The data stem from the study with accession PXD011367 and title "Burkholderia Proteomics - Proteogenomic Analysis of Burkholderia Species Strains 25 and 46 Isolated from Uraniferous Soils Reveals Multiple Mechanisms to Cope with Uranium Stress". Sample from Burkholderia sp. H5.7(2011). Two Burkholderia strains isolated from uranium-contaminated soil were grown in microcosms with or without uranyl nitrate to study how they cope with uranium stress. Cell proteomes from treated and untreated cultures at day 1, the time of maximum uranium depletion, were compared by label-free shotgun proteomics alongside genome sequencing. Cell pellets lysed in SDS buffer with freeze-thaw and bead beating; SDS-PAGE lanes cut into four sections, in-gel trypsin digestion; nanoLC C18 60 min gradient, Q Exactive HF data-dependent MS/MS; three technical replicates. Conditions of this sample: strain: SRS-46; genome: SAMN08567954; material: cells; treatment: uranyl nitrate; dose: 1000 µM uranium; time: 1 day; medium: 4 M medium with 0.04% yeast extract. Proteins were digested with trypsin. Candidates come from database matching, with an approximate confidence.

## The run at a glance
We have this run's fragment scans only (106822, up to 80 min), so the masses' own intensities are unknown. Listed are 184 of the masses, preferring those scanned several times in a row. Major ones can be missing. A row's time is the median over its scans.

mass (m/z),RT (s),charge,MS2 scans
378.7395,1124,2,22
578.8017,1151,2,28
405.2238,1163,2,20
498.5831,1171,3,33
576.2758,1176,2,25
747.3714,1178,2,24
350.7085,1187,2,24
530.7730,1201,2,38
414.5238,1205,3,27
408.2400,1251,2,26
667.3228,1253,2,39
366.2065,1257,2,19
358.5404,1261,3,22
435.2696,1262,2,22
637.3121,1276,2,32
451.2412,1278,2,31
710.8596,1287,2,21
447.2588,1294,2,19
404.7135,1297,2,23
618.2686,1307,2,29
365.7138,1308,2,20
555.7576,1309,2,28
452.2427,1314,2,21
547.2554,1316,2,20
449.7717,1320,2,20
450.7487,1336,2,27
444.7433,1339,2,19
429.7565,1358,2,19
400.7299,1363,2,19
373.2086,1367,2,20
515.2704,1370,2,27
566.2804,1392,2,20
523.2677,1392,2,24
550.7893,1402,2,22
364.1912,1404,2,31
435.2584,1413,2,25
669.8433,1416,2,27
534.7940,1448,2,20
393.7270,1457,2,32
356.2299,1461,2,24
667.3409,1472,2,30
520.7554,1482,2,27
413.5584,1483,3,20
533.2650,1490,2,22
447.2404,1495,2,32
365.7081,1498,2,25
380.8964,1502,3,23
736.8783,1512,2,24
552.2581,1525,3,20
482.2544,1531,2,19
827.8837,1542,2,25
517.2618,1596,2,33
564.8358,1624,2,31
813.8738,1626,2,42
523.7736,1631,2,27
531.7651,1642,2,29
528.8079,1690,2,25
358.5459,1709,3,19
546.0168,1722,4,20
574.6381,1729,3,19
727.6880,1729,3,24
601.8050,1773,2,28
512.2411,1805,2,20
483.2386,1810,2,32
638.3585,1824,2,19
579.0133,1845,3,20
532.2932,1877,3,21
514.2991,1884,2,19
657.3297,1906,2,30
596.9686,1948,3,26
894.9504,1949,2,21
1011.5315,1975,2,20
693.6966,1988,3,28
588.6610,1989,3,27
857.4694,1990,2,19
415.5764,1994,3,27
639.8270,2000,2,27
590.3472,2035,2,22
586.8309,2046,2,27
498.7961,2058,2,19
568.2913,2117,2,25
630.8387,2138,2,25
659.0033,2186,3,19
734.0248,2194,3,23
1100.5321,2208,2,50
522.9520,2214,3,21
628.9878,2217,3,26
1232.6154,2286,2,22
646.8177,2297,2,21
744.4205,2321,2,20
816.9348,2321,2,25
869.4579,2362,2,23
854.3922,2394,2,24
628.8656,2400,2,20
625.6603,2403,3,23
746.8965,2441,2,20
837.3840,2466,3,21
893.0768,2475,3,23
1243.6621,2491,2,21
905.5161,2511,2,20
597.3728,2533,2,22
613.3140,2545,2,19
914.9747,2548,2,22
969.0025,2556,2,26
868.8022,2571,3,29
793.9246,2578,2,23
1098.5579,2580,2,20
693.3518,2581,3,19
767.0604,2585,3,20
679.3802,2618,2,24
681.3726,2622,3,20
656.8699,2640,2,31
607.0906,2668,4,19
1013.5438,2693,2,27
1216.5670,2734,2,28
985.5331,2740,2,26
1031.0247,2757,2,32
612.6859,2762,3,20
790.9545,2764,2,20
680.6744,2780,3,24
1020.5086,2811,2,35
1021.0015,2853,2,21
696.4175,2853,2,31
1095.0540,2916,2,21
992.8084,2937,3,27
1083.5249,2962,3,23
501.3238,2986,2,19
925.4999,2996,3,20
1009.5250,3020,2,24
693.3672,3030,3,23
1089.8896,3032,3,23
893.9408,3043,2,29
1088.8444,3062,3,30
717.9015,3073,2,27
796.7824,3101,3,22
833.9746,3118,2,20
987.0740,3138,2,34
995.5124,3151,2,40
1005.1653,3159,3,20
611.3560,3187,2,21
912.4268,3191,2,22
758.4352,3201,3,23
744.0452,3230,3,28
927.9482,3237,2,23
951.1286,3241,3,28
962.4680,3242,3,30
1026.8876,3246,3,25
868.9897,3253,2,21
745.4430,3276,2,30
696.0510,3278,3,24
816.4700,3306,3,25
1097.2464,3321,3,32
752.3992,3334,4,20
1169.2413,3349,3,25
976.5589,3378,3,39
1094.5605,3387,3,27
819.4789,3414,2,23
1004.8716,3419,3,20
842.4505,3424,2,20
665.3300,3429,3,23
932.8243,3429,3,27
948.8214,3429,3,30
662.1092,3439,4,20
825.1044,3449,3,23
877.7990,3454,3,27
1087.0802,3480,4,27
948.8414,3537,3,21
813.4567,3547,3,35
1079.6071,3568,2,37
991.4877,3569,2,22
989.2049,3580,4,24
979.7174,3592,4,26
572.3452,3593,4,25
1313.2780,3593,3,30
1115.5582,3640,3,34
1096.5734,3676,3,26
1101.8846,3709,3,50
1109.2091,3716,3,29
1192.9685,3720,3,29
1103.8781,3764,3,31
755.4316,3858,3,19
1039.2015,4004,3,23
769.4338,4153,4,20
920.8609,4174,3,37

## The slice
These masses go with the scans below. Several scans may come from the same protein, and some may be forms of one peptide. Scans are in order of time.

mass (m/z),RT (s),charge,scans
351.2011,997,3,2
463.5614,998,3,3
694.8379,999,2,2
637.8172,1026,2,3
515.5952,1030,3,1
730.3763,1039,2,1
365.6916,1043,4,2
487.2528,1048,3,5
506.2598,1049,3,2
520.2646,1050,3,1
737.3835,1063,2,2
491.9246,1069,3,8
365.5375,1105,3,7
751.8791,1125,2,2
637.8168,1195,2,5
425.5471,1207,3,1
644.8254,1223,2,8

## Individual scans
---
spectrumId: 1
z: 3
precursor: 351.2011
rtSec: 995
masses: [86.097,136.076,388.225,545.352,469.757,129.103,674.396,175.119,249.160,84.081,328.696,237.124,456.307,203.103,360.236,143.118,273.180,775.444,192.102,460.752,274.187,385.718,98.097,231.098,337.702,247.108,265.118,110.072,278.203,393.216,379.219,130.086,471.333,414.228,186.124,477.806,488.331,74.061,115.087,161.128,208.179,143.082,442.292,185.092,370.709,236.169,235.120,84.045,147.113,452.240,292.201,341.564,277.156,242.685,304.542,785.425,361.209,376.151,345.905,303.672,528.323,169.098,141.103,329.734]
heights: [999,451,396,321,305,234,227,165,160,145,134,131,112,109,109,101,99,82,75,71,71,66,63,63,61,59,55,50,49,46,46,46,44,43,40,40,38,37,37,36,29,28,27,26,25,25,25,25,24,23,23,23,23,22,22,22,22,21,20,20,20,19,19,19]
Fragment annotation: y1 175.119 | y3 360.236 | y4 488.331 | y5 545.352 | y5^2 273.180 | y6 674.396 | y6^2 337.702 | y7 775.444 | y7^2 388.225 | y8^2 469.757 | b2 277.156 | y5-NH3 528.323 | y6-H2O^2 328.696 | y7-H2O^2 379.219 | y8-H2O^2 460.752 | a2 249.160 | internal GK 186.124 | internal TE-CO 203.103 | internal TE 231.098 | internal YT-CO 237.124 | internal YT-H2O 247.108 | internal YT 265.118 | immonium T 74.061 | immonium E-H2O 84.045 | immonium K-NH3 84.081 | immonium L/I 86.097 | immonium Y 136.076
Possible identities:
* IYTEGKGKR [high, 99%]

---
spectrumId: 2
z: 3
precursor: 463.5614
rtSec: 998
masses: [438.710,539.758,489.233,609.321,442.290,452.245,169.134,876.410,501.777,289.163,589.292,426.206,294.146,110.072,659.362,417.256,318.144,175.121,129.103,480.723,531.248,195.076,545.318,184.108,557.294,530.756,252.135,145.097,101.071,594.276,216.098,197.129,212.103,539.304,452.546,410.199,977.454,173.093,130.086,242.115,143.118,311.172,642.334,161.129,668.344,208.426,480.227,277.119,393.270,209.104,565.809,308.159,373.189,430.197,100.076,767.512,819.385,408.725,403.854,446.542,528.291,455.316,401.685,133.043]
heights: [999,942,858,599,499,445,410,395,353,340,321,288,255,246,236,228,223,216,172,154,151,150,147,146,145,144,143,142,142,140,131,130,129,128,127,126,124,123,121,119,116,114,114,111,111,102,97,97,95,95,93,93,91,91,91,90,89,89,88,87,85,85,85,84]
Fragment annotation: y1 175.121 | y2 289.163 | y3 417.256 | y4 545.318 | y5 659.362 | y6 819.385 | y6^2 410.199 | y7 876.410 | y7^2 438.710 | y8 977.454 | y8^2 489.233 | y9^2 539.758 | y10^2 589.292 | b2 212.103 | b3 311.172 | y4-NH3 528.291 | y5-NH3 642.334 | y6-NH3^2 401.685 | y7-NH3^2 430.197 | y8-H2O^2 480.227 | y8-NH3^2 480.723 | y9-H2O^2 530.756 | y9-NH3^2 531.248 | b2-NH3 195.076 | b3-NH3 294.146 | a2 184.108 | internal PV-CO 169.134 | internal PV 197.129 | immonium Q 101.071 | immonium C(cam) 133.043
Possible identities:
* NPVTTGC(cam)NQKNR [high, 99%]

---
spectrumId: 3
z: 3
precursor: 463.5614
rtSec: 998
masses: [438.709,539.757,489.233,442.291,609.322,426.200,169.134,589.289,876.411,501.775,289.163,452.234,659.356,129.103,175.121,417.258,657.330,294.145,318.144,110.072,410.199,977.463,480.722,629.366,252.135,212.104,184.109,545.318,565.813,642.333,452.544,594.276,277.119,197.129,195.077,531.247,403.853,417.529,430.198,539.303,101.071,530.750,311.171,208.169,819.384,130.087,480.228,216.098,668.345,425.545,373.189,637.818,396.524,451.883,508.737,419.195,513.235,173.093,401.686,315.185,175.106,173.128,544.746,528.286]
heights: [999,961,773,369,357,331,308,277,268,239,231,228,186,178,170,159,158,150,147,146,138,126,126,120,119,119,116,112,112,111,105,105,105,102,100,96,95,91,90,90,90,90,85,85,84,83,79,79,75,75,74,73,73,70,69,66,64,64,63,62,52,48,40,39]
The same precursor as scan 2 and at about the same time. The peaks in common include that scan's y6, y6^2, y7, y7^2, y8, y8^2, y9^2 and y10^2.
Fragment annotation: y1 175.121 | y2 289.163 | y3 417.258 | y4 545.318 | y5 659.356 | y6 819.384 | y6^2 410.199 | y7 876.411 | y7^2 438.709 | y8 977.463 | y8^2 489.233 | y9^2 539.757 | y10^2 589.289 | y11^2 637.818 | y11^3 425.545 | b2 212.104 | b3 311.171 | y4-NH3 528.286 | y5-NH3 642.333 | y6-NH3^2 401.686 | y7-NH3^2 430.198 | y8-H2O^2 480.228 | y8-NH3^2 480.722 | y9-H2O^2 530.750 | y9-NH3^2 531.247 | b2-NH3 195.077 | b3-NH3 294.145 | a2 184.109 | internal PV-CO 169.134 | internal PV 197.129 | immonium Q 101.071
Possible identities:
* NPVTTGC(cam)NQKNR [high, 99%]

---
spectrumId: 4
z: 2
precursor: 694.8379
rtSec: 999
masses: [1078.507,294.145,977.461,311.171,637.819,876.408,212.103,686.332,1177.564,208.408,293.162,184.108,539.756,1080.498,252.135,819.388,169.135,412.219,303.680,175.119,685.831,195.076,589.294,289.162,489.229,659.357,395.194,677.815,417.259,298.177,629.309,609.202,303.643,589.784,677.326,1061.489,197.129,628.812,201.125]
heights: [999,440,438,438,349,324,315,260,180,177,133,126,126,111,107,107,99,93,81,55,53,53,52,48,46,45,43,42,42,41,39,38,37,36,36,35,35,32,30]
The same neutral mass as scan 2, at another charge and at about the same time. Recurring here: scan 2's y3, y5, y6, y7, y8, y8^2, y9^2 and y10^2.
Fragment annotation: y1 175.119 | y2 289.162 | y3 417.259 | y5 659.357 | y6 819.388 | y7 876.408 | y8 977.461 | y8^2 489.229 | y9 1078.507 | y9^2 539.756 | y10 1177.564 | y10^2 589.294 | y11^2 637.819 | b2 212.103 | b3 311.171 | b4 412.219 | y9-NH3 1061.489 | y11-H2O^2 628.812 | y11-NH3^2 629.309 | b2-NH3 195.076 | b3-H2O 293.162 | b3-NH3 294.145 | b4-NH3 395.194 | a2 184.108 | precursor-H2O^2 685.831 | precursor-NH3^2 686.332 | internal PV-CO 169.135 | internal PV 197.129 | internal VT 201.125 | internal PVT 298.177
Possible identities:
* NPVTTGC(cam)NQKNR [high, 99%]

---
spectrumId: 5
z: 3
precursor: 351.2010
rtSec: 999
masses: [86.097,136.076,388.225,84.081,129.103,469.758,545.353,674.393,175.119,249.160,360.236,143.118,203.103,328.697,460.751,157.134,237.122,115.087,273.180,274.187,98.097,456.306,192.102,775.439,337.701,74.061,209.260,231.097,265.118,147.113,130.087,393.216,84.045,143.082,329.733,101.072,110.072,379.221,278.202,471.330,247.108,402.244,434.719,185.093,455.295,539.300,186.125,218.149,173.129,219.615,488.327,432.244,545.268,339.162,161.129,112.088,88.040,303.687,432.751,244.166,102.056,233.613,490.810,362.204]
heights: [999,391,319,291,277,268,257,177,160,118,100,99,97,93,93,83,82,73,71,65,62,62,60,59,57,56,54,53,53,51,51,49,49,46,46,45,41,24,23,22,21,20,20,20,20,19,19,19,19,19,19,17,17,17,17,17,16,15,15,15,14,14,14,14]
The same precursor as scan 1 and at about the same time. Recurring here: scan 1's y4, y5, y5^2, y6, y6^2, y7, y7^2 and y8^2.
Fragment annotation: y1 175.119 | y3 360.236 | y4 488.327 | y5 545.353 | y5^2 273.180 | y6 674.393 | y6^2 337.701 | y7 775.439 | y7^2 388.225 | y8^2 469.758 | y6-H2O^2 328.697 | y7-H2O^2 379.221 | y8-H2O^2 460.751 | a2 249.160 | internal GK 186.125 | internal TE-CO 203.103 | internal TE 231.097 | internal YT-CO 237.122 | internal YT-H2O 247.108 | internal YT 265.118 | immonium T 74.061 | immonium E-H2O 84.045 | immonium K-NH3 84.081 | immonium L/I 86.097 | immonium E 102.056 | immonium R-NH3 112.088 | immonium Y 136.076
Possible identities:
* IYTEGKGKR [high, 99%]

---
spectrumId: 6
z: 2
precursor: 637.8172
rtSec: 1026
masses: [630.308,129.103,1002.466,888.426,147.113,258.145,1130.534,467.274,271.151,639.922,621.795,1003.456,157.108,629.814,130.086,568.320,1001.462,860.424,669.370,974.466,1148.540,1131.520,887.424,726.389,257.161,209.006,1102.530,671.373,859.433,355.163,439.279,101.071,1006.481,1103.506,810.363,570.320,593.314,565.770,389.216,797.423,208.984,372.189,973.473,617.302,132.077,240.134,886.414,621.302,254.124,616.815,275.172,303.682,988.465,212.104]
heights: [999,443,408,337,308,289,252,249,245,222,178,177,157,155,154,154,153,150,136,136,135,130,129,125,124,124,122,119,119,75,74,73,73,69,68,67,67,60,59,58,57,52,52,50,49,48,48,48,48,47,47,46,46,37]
Fragment annotation: y1 147.113 | y2 275.172 | y3 389.216 | b2 271.151 | b4 467.274 | b5 568.320 | b6 669.370 | b7 726.389 | b8 886.414 | y1-H2O 129.103 | y1-NH3 130.086 | y2-H2O 257.161 | y2-NH3 258.145 | y3-NH3 372.189 | b2-NH3 254.124 | a4 439.279 | immonium Q 101.071
Possible identities:
* RNPVTTGC(cam)NQK [high, 99%]

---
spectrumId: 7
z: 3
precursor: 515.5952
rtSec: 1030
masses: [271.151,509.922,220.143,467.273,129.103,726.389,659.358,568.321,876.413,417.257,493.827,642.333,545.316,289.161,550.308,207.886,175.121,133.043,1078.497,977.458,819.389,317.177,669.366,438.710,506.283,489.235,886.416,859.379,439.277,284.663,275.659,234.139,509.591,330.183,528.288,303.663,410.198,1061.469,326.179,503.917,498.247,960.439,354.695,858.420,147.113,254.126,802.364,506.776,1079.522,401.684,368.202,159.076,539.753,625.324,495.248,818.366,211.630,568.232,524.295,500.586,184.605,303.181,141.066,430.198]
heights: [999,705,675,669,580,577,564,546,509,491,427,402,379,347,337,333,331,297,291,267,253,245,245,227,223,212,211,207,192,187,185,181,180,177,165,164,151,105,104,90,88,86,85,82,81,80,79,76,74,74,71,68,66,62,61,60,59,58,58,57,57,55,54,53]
Relative to scan 2, this peptide measures about 156.10 Da heavier. Shared peaks include that scan's y5, y6, y6^2, y7, y7^2, y8, y8^2 and y9^2. Shifted by that mass: scan 2's b2 to 368.202 (b3 here), b3 to 467.273 (b4 here).
Fragment annotation: y1 175.121 | y2 289.161 | y3 417.257 | y4 545.316 | y5 659.358 | y5^2 330.183 | y6 819.389 | y6^2 410.198 | y7 876.413 | y7^2 438.710 | y8 977.458 | y8^2 489.235 | y9 1078.497 | y9^2 539.753 | b2 271.151 | b3 368.202 | b3^2 184.605 | b4 467.273 | b4^2 234.139 | b5 568.321 | b5^2 284.663 | b6 669.366 | b7 726.389 | b8 886.416 | y4-NH3 528.288 | y5-NH3 642.333 | y6-NH3 802.364 | y6-NH3^2 401.684 | y7-NH3 859.379 | y7-NH3^2 430.198 | y8-NH3 960.439 | y9-NH3 1061.469 | b2-NH3 254.126 | b5-H2O 550.308 | b5-H2O^2 275.659 | b6-H2O^2 326.179 | b7-H2O^2 354.695 | a4 439.277 | a8 858.420 | precursor-H2O^3 509.591 | precursor-NH3^3 509.922 | internal TG-H2O 141.066 | internal TG 159.076 | immonium C(cam) 133.043
Possible identities:
* RNPVTTGC(cam)NQKNR [high, 99%]

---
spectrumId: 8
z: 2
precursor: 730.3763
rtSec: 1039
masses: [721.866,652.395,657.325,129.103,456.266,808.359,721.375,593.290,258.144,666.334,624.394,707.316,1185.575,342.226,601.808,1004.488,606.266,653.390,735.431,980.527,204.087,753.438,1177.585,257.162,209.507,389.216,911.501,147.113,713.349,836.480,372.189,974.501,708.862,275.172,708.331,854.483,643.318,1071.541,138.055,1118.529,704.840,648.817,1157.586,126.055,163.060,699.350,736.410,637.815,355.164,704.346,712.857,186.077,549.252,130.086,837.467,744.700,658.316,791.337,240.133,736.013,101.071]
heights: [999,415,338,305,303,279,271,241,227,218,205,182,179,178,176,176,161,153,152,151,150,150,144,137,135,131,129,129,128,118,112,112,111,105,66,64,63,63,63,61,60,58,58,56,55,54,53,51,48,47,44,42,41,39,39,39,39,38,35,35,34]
Relative to scan 6, this peptide measures about 185.12 Da heavier. Shared peaks include that scan's y1, y2 and y3. Moved by the same mass: scan 6's b2 to 456.266 (b4 here), b4 to 652.395 (b6 here), b5 to 753.438 (b7 here), b6 to 854.483 (b8 here), b7 to 911.501 (b9 here).
Fragment annotation: y1 147.113 | y2 275.172 | y3 389.216 | y4 549.252 | y5 606.266 | y6 707.316 | y7 808.359 | y9 1004.488 | y10 1118.529 | y11^2 637.815 | b3 342.226 | b4 456.266 | b6 652.395 | b7 753.438 | b8 854.483 | b9 911.501 | b10 1071.541 | b11 1185.575 | b11^2 593.290 | b12^2 657.325 | y1-H2O 129.103 | y1-NH3 130.086 | y2-H2O 257.162 | y2-NH3 258.144 | y3-NH3 372.189 | y7-NH3 791.337 | b7-H2O 735.431 | b7-NH3 736.410 | b8-H2O 836.480 | b8-NH3 837.467 | b12-NH3^2 648.817 | a6 624.394 | a11 1157.586 | precursor-H2O^2 721.375 | precursor-NH3^2 721.866 | immonium Q 101.071
Possible identities:
* GKRNPVTTGC(cam)NQK [high, 99%]

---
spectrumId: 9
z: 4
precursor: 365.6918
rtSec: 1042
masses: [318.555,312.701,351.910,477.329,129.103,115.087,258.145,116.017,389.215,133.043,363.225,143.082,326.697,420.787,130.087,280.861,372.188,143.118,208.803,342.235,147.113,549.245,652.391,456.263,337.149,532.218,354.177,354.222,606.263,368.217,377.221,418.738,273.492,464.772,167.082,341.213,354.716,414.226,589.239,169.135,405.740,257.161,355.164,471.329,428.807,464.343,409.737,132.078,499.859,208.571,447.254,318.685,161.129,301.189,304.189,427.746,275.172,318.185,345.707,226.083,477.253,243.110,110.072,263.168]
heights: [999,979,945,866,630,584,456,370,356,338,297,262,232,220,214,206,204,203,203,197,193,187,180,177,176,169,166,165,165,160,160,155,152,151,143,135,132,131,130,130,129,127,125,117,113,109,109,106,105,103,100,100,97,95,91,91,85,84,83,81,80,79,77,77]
Same neutral mass as scan 8, in a different charge state and at about the same time. Shared peaks include that scan's b4, b6, y1, y2, y3, y4 and y5.
Fragment annotation: y1 147.113 | y2 275.172 | y3 389.215 | y4 549.245 | y5 606.263 | b4 456.263 | b6 652.391 | b6^2 326.697 | b7^2 377.221 | b8^2 427.746 | y1-H2O 129.103 | y1-NH3 130.087 | y2-H2O 257.161 | y2-NH3 258.145 | y3-NH3 372.188 | y4-NH3 532.218 | y5-NH3 589.239 | b6-NH3^2 318.185 | b7-H2O^2 368.217 | b8-H2O^2 418.738 | b9-H2O^2 447.254 | immonium C(cam) 133.043
Possible identities:
* GKRNPVTTGC(cam)NQK [high, 99%]

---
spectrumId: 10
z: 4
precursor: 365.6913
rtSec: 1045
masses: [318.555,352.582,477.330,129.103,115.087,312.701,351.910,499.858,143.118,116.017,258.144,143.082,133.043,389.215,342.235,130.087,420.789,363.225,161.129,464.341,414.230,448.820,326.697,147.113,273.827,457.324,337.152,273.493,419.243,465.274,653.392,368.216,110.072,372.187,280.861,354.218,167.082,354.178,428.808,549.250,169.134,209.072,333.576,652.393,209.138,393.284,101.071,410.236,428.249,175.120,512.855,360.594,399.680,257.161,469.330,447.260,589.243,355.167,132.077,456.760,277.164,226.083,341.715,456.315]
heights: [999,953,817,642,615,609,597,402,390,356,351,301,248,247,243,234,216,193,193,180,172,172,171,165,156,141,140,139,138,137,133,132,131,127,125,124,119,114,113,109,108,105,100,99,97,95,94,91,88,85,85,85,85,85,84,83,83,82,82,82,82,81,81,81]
Same neutral mass as scan 8, at another charge and at about the same time. Shared peaks include that scan's b6, y1, y3 and y4.
Fragment annotation: y1 147.113 | y3 389.215 | y4 549.250 | b5^2 277.164 | b6 652.393 | b6^2 326.697 | y1-H2O 129.103 | y1-NH3 130.087 | y2-H2O 257.161 | y2-NH3 258.144 | y3-NH3 372.187 | y5-NH3 589.243 | b7-H2O^2 368.216 | b9-H2O^2 447.260 | immonium Q 101.071 | immonium C(cam) 133.043
Possible identities:
* GKRNPVTTGC(cam)NQK [fairly high, 90%]

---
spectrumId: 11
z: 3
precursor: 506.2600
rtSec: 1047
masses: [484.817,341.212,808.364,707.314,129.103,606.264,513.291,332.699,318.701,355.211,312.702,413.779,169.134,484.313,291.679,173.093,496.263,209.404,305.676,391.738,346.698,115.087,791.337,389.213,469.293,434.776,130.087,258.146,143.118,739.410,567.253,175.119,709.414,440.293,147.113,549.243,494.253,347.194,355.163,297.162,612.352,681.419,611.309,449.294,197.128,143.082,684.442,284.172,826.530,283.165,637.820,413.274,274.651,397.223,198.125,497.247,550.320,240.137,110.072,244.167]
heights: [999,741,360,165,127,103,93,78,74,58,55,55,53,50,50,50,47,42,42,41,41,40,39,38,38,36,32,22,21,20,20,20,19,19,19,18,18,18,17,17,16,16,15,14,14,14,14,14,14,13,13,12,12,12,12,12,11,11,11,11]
Fragment annotation: y1 147.113 | y3 389.213 | y4 549.243 | y5 606.264 | y6 707.314 | y7 808.364 | y11^2 637.820 | b4 513.291 | b5^2 305.676 | b6 709.414 | b6^2 355.211 | y1-H2O 129.103 | y1-NH3 130.087 | y2-NH3 258.146 | y7-NH3 791.337 | b4-NH3 496.263 | b5-NH3^2 297.162 | b6-NH3^2 346.698 | b7-NH3^2 397.223 | a6 681.419
Possible identities:
* (cam)-GKRNPVTTGC(cam)NQK [low, 45%]
* GK(cam)RNPVTTGC(cam)NQK [very low, 25%]
The doubt is over which residue is modified.

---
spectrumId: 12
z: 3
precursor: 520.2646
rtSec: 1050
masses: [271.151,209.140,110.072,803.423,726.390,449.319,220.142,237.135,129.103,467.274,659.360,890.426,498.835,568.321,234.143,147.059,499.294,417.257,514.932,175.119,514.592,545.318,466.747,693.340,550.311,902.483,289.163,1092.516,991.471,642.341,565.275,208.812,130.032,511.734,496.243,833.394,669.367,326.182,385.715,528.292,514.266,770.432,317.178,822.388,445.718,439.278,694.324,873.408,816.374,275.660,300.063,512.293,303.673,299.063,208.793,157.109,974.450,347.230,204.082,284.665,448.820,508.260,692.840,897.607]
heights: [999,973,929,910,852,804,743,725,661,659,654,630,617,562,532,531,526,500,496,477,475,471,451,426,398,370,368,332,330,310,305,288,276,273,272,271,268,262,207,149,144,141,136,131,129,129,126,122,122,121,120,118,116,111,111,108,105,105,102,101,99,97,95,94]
Relative to scan 7, the neutral mass is about 14.01 Da heavier. The peaks in common include scan 7's b5^2, b6, b7, y1, y2, y3, y4 and y5. Moved by the same mass, divided by the ion's charge: that scan's y6 to 833.394, y7 to 890.426, y7^2 to 445.718, y8 to 991.471, y8^2 to 496.243.
Fragment annotation: y1 175.119 | y2 289.163 | y3 417.257 | y4 545.318 | y5 659.360 | y6 833.394 | y7 890.426 | y7^2 445.718 | y8 991.471 | y8^2 496.243 | y9 1092.516 | b2 271.151 | b4 467.274 | b4^2 234.143 | b5 568.321 | b5^2 284.665 | b6 669.367 | b7 726.390 | b12^2 692.840 | y1-H2O 157.109 | y4-NH3 528.292 | y5-NH3 642.341 | y6-NH3 816.374 | y7-NH3 873.408 | y8-NH3 974.450 | y12-NH3^2 693.340 | b5-H2O 550.311 | b5-H2O^2 275.660 | b6-H2O^2 326.182 | a4 439.278 | precursor-H2O^3 514.266 | precursor-NH3^3 514.592
Possible identities:
* RNPVTTGC(pam)NQKNR [fairly high, 90%]

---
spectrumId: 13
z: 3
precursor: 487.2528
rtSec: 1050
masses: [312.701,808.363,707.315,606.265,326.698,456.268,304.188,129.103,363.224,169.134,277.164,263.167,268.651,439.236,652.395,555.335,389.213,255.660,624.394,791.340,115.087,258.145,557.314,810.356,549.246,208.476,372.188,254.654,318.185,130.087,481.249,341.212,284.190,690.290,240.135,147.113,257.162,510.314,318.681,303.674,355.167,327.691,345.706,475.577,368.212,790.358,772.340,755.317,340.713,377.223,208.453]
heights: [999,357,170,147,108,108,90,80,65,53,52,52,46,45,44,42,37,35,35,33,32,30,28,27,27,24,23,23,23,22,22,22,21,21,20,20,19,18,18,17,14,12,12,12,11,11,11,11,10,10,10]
The same neutral mass as scan 10, in a different charge state and at about the same time. The peaks in common include that scan's b5^2, b6, b6^2, y1, y3 and y4.
Fragment annotation: y1 147.113 | y3 389.213 | y4 549.246 | y5 606.265 | y6 707.315 | y7 808.363 | b4 456.268 | b5^2 277.164 | b6 652.395 | b6^2 326.698 | b7^2 377.223 | y1-H2O 129.103 | y1-NH3 130.087 | y2-H2O 257.162 | y2-NH3 258.145 | y3-NH3 372.188 | y6-NH3 690.290 | y7-H2O 790.358 | y7-NH3 791.340 | b5-NH3^2 268.651 | b6-NH3^2 318.185 | a6 624.394 | precursor-H2O^3 481.249
Possible identities:
* GKRNPVTTGC(cam)NQK [high, 99%]

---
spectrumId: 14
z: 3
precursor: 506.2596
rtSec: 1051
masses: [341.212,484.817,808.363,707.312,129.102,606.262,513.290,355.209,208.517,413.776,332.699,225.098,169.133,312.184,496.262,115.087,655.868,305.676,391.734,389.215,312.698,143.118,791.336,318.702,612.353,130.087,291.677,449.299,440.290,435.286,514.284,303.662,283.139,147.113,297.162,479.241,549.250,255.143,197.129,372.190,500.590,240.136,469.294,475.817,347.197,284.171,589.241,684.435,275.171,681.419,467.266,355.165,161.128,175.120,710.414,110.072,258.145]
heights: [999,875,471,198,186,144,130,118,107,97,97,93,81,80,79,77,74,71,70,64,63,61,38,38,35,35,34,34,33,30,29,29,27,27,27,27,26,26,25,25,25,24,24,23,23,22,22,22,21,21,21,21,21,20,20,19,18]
Relative to scan 9, the neutral mass is about 57.02 Da heavier. Recurring here: that scan's y1, y2, y3, y4 and y5. Shifted by that mass, divided by the ion's charge: scan 9's b4 to 513.290, b6^2 to 355.209.
Fragment annotation: y1 147.113 | y2 275.171 | y3 389.215 | y4 549.250 | y5 606.262 | y6 707.312 | y7 808.363 | b4 513.290 | b5^2 305.676 | b6^2 355.209 | y1-H2O 129.102 | y1-NH3 130.087 | y2-NH3 258.145 | y3-NH3 372.190 | y5-NH3 589.241 | y7-NH3 791.336 | b4-NH3 496.262 | b5-NH3^2 297.162 | precursor-NH3^3 500.590
Possible identities:
* (cam)-GKRNPVTTGC(cam)NQK [low, 55%]
* GK(cam)RNPVTTGC(cam)NQK [very low, 15%]
The doubt is over which residue is modified.

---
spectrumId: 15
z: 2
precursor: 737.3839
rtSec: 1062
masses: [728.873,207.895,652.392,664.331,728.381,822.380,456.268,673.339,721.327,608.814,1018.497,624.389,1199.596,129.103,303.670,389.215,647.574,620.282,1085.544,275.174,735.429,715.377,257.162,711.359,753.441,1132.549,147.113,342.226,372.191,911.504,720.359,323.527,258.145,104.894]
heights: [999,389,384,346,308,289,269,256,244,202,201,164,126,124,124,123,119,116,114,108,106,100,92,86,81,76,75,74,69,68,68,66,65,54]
Against scan 9, the neutral mass is about 14.02 Da heavier. The peaks in common include scan 9's b4, b6, y1, y2 and y3. Shifted by that mass: that scan's y5 to 620.282.
Fragment annotation: y1 147.113 | y2 275.174 | y3 389.215 | y5 620.282 | y6 721.327 | y7 822.380 | y9 1018.497 | y10 1132.549 | b3 342.226 | b4 456.268 | b6 652.392 | b7 753.441 | b9 911.504 | b10 1085.544 | b11 1199.596 | b12^2 664.331 | y1-H2O 129.103 | y2-H2O 257.162 | y2-NH3 258.145 | y3-NH3 372.191 | b7-H2O 735.429 | precursor-H2O^2 728.381 | precursor-NH3^2 728.873
Possible identities:
* GKRNPVTTGC(pam)NQK [fairly high, 90%]

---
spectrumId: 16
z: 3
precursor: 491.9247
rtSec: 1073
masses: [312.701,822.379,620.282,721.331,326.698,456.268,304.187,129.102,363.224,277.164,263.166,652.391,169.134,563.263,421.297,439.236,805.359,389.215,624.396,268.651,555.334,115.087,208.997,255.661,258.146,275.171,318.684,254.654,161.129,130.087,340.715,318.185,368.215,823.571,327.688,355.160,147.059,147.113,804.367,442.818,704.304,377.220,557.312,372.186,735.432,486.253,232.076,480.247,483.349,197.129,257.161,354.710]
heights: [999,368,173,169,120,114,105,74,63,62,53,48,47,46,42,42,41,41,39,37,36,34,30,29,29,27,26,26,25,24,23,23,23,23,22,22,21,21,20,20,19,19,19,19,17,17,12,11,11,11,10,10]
The same neutral mass as scan 15, in a different charge state and at about the same time. The peaks in common include scan 15's b4, b6, y1, y2, y3, y5, y6 and y7.
Fragment annotation: y1 147.113 | y2 275.171 | y3 389.215 | y4 563.263 | y5 620.282 | y6 721.331 | y7 822.379 | b4 456.268 | b5^2 277.164 | b6 652.391 | b6^2 326.698 | b7^2 377.220 | y1-H2O 129.102 | y1-NH3 130.087 | y2-H2O 257.161 | y2-NH3 258.146 | y3-NH3 372.186 | y6-NH3 704.304 | y7-H2O 804.367 | y7-NH3 805.359 | b5-NH3^2 268.651 | b6-NH3^2 318.185 | b7-H2O 735.432 | b7-H2O^2 368.215 | a6 624.396 | precursor-NH3^3 486.253 | internal PV-CO 169.134 | internal PV 197.129 | internal GC(pam) 232.076
Possible identities:
* GKRNPVTTGC(pam)NQK [fairly high, 90%]

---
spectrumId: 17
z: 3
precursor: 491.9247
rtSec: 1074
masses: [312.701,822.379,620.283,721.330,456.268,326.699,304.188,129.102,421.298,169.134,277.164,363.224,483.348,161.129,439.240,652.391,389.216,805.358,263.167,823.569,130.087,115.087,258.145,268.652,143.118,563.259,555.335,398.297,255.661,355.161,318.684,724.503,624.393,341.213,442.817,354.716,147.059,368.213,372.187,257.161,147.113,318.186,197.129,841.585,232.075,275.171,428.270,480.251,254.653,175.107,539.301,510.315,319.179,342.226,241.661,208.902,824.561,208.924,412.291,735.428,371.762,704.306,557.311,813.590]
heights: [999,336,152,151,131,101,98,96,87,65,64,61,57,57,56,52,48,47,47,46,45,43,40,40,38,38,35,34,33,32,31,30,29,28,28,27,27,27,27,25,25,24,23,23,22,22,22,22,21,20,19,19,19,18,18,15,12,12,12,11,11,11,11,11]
Same precursor as scan 16 and at about the same time. The peaks in common include that scan's b6^2, y1, y2, y3, y4, y5, y6 and y7.
Fragment annotation: y1 147.113 | y2 275.171 | y3 389.216 | y4 563.259 | y5 620.283 | y6 721.330 | y7 822.379 | b3 342.226 | b4 456.268 | b5^2 277.164 | b6 652.391 | b6^2 326.699 | y1-H2O 129.102 | y1-NH3 130.087 | y2-H2O 257.161 | y2-NH3 258.145 | y3-NH3 372.187 | y6-NH3 704.306 | y7-NH3 805.358 | b4-NH3 439.240 | b5-NH3^2 268.652 | b6-NH3^2 318.186 | b7-H2O 735.428 | a4 428.270 | a6 624.393
Possible identities:
* GKRNPVTTGC(pam)NQK [fairly high, 90%]

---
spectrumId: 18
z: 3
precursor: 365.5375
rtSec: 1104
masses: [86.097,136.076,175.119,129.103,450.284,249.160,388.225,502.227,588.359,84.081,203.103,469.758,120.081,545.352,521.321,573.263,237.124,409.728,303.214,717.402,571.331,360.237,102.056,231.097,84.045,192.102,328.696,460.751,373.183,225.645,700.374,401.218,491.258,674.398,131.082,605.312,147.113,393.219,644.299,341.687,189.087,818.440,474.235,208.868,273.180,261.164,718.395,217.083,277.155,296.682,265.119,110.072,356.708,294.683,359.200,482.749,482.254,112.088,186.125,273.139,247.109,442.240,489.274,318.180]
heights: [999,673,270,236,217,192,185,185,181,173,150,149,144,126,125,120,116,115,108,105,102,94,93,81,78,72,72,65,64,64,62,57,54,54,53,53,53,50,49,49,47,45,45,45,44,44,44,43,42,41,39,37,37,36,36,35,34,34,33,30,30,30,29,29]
Relative to scan 1, this peptide measures about 43.01 Da heavier. Recurring here: that scan's b2, y1 and y3. Shifted by that mass, divided by the ion's charge: that scan's y5 to 588.359, y5^2 to 294.683, y6 to 717.402, y6^2 to 359.200, y7^2 to 409.728.
Fragment annotation: y1 175.119 | y2 303.214 | y3 360.237 | y5 588.359 | y5^2 294.683 | y6 717.402 | y6^2 359.200 | y7^2 409.728 | y8^2 491.258 | b2 277.155 | b8^2 460.751 | y5-NH3 571.331 | y6-NH3 700.374 | y7-NH3^2 401.218 | y8-H2O^2 482.254 | y8-NH3^2 482.749 | a2 249.160 | internal GK 186.125 | internal TE-CO 203.103 | internal TE 231.097 | internal YT-CO 237.124 | internal YT-H2O 247.109 | internal YT 265.119 | immonium E-H2O 84.045 | immonium K-NH3 84.081 | immonium L/I 86.097 | immonium E 102.056 | immonium R-NH3 112.088 | immonium Y 136.076
Possible identities:
* IYTEGK(carb)GKR [fairly high, 85%]

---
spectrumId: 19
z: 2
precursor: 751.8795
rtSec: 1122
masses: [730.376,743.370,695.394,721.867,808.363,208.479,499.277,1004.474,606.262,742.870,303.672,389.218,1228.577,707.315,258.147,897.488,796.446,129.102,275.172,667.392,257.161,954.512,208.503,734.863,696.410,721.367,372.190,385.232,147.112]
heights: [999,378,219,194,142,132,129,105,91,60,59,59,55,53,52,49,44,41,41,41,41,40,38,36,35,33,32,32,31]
Relative to scan 9, the neutral mass is about 43.01 Da heavier. Shared peaks include scan 9's y1, y2, y3 and y5. Moved by the same mass: that scan's b4 to 499.277, b6 to 695.394.
Fragment annotation: y1 147.112 | y2 275.172 | y3 389.218 | y5 606.262 | y6 707.315 | y7 808.363 | y9 1004.474 | b3 385.232 | b4 499.277 | b6 695.394 | b7 796.446 | b8 897.488 | b9 954.512 | b11 1228.577 | y1-H2O 129.102 | y2-H2O 257.161 | y2-NH3 258.147 | y3-NH3 372.190 | precursor-H2O^2 742.870 | precursor-NH3^2 743.370
Possible identities:
* GK(carb)RNPVTTGC(cam)NQK [medium, 65%]
* (carb)-GKRNPVTTGC(cam)NQK [very low, 25%]
The doubt is over which residue is modified.

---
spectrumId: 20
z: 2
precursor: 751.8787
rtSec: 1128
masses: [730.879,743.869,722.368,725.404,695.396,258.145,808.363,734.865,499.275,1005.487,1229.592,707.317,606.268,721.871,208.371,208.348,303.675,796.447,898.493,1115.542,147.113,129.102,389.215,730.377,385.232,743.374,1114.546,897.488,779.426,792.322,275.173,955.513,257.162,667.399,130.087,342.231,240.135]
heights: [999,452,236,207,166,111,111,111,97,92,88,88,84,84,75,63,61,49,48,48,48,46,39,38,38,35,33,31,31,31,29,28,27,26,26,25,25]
Against scan 9, this peptide measures about 43.00 Da heavier. Shared peaks include scan 9's y1, y2, y3 and y5. Shifted by that mass: scan 9's b4 to 499.275, b6 to 695.396.
Fragment annotation: y1 147.113 | y2 275.173 | y3 389.215 | y5 606.268 | y6 707.317 | y7 808.363 | b3 385.232 | b4 499.275 | b6 695.396 | b7 796.447 | b8 897.488 | b10 1114.546 | y1-H2O 129.102 | y1-NH3 130.087 | y2-H2O 257.162 | y2-NH3 258.145 | b7-NH3 779.426 | a6 667.399 | precursor-NH3^2 743.374
Possible identities:
* GK(carb)RNPVTTGC(cam)NQK [low, 60%]
* (carb)-GKRNPVTTGC(cam)NQK [very low, 25%]
The doubt is over which residue is modified.

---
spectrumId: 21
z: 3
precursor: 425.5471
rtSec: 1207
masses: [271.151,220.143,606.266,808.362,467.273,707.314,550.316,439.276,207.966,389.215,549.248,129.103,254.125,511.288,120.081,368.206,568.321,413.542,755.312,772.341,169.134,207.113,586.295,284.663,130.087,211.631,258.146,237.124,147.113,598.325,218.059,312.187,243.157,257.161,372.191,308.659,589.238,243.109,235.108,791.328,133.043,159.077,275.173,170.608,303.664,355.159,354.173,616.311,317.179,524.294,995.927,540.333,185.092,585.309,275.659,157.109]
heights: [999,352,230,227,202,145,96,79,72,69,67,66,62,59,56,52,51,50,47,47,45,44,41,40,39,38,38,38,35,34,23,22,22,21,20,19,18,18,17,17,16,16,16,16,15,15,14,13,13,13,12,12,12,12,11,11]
Same neutral mass as scan 6, in a different charge state, but 3 min later. Shared peaks include scan 6's b2, b4, b5, y1, y2 and y3.
Fragment annotation: y1 147.113 | y2 275.173 | y3 389.215 | y4 549.248 | y5 606.266 | y6 707.314 | y7 808.362 | b2 271.151 | b3 368.206 | b4 467.273 | b5 568.321 | b5^2 284.663 | y1-H2O 129.103 | y1-NH3 130.087 | y2-H2O 257.161 | y2-NH3 258.146 | y3-NH3 372.191 | y5-NH3 589.238 | y7-NH3 791.328 | b2-NH3 254.125 | b5-H2O 550.316 | b5-H2O^2 275.659 | a2 243.157 | a4 439.276 | internal TG 159.077 | internal GC(cam) 218.059 | internal NQ 243.109 | immonium C(cam) 133.043
Possible identities:
* RNPVTTGC(cam)NQK [high, 99%]

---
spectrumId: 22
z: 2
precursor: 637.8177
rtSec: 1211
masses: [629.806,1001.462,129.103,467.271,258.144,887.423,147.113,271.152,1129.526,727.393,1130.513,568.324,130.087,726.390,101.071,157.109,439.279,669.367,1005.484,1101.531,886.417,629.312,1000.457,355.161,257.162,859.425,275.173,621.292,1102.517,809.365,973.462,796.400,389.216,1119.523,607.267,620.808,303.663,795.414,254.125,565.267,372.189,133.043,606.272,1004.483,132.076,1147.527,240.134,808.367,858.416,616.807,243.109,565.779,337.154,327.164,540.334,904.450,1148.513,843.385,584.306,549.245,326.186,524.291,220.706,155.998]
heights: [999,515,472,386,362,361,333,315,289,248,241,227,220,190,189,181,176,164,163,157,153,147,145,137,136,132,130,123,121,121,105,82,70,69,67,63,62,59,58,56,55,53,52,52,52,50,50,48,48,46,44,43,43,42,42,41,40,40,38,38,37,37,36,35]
The same precursor as scan 6, but 3 min later. Recurring here: that scan's b4, b5, b6, b7, b8, y1, y2 and y3.
Fragment annotation: y1 147.113 | y2 275.173 | y3 389.216 | y4 549.245 | y5 606.272 | y7 808.367 | y9 1004.483 | b2 271.152 | b4 467.271 | b5 568.324 | b6 669.367 | b7 726.390 | b8 886.417 | b9 1000.457 | y1-H2O 129.103 | y1-NH3 130.087 | y2-H2O 257.162 | y2-NH3 258.144 | y3-NH3 372.189 | b2-NH3 254.125 | b6-H2O^2 326.186 | a4 439.279 | precursor-NH3^2 629.312 | immonium Q 101.071 | immonium C(cam) 133.043
Possible identities:
* RNPVTTGC(cam)NQK [high, 99%]

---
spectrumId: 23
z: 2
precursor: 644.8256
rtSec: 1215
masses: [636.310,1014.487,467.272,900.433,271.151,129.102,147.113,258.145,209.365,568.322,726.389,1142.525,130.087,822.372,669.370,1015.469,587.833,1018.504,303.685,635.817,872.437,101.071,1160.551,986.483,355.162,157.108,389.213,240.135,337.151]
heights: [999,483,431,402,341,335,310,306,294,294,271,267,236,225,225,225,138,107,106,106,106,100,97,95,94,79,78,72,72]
Relative to scan 22, this peptide measures about 14.02 Da heavier. Shared peaks include that scan's b2, b4, b5, b6, b7, y1 and y3. Moved by the same mass: that scan's b8 to 900.433, b9 to 1014.487, y7 to 822.372, y9 to 1018.504.
Fragment annotation: y1 147.113 | y3 389.213 | y7 822.372 | y9 1018.504 | b2 271.151 | b4 467.272 | b5 568.322 | b6 669.370 | b7 726.389 | b8 900.433 | b9 1014.487 | b10 1142.525 | y1-H2O 129.102 | y1-NH3 130.087 | y2-NH3 258.145 | a8 872.437 | a9 986.483 | precursor-H2O^2 635.817 | precursor-NH3^2 636.310 | immonium Q 101.071
Possible identities:
* RNPVTTGC(pam)NQK [fairly high, 90%]

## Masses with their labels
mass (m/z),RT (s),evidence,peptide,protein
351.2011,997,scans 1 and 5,IYTEGKGKR,OmpA-like domain-containing protein (A0AAW3NJX5)
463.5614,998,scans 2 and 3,NPVTTGC(cam)NQKNR,OmpA-like domain-containing protein (A0AAW3NJX5)
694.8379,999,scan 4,NPVTTGC(cam)NQKNR,OmpA-like domain-containing protein (A0AAW3NJX5)
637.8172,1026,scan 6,RNPVTTGC(cam)NQK,OmpA-like domain-containing protein (A0AAW3NJX5)
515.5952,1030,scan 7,RNPVTTGC(cam)NQKNR,OmpA-like domain-containing protein (A0AAW3NJX5)
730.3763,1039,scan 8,GKRNPVTTGC(cam)NQK,OmpA-like domain-containing protein (A0AAW3NJX5)
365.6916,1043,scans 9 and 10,GKRNPVTTGC(cam)NQK,OmpA-like domain-containing protein (A0AAW3NJX5)
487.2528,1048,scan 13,GKRNPVTTGC(cam)NQK,OmpA-like domain-containing protein (A0AAW3NJX5)
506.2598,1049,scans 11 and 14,(cam)-GKRNPVTTGC(cam)NQK (uncertain),"OmpA-like domain-containing protein (A0AAW3NJX5), if the peptide is right"
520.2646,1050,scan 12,RNPVTTGC(pam)NQKNR,OmpA-like domain-containing protein (A0AAW3NJX5)
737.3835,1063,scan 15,GKRNPVTTGC(pam)NQK,OmpA-like domain-containing protein (A0AAW3NJX5)
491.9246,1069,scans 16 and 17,GKRNPVTTGC(pam)NQK,OmpA-like domain-containing protein (A0AAW3NJX5)
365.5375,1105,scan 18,IYTEGK(carb)GKR,OmpA-like domain-containing protein (A0AAW3NJX5)
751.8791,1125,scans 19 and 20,GK(carb)RNPVTTGC(cam)NQK (site uncertain),OmpA-like domain-containing protein (A0AAW3NJX5)
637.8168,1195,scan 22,RNPVTTGC(cam)NQK,OmpA-like domain-containing protein (A0AAW3NJX5)
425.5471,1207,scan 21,RNPVTTGC(cam)NQK,OmpA-like domain-containing protein (A0AAW3NJX5)
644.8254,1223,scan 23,RNPVTTGC(pam)NQK,OmpA-like domain-containing protein (A0AAW3NJX5)

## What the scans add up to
- Scans 1, 2, 3, 4, 5, 6, 7, 8, 9, 10, 12, 13, 15, 16, 17, 18, 19, 20, 21, 22 and 23: 5 peptides of OmpA-like domain-containing protein (WK53_21615, A0AAW3NJX5, Burkholderia ubonensis). These scans cover residues 172-192 of its 223 residues. Scans 11 and 14 may belong here too.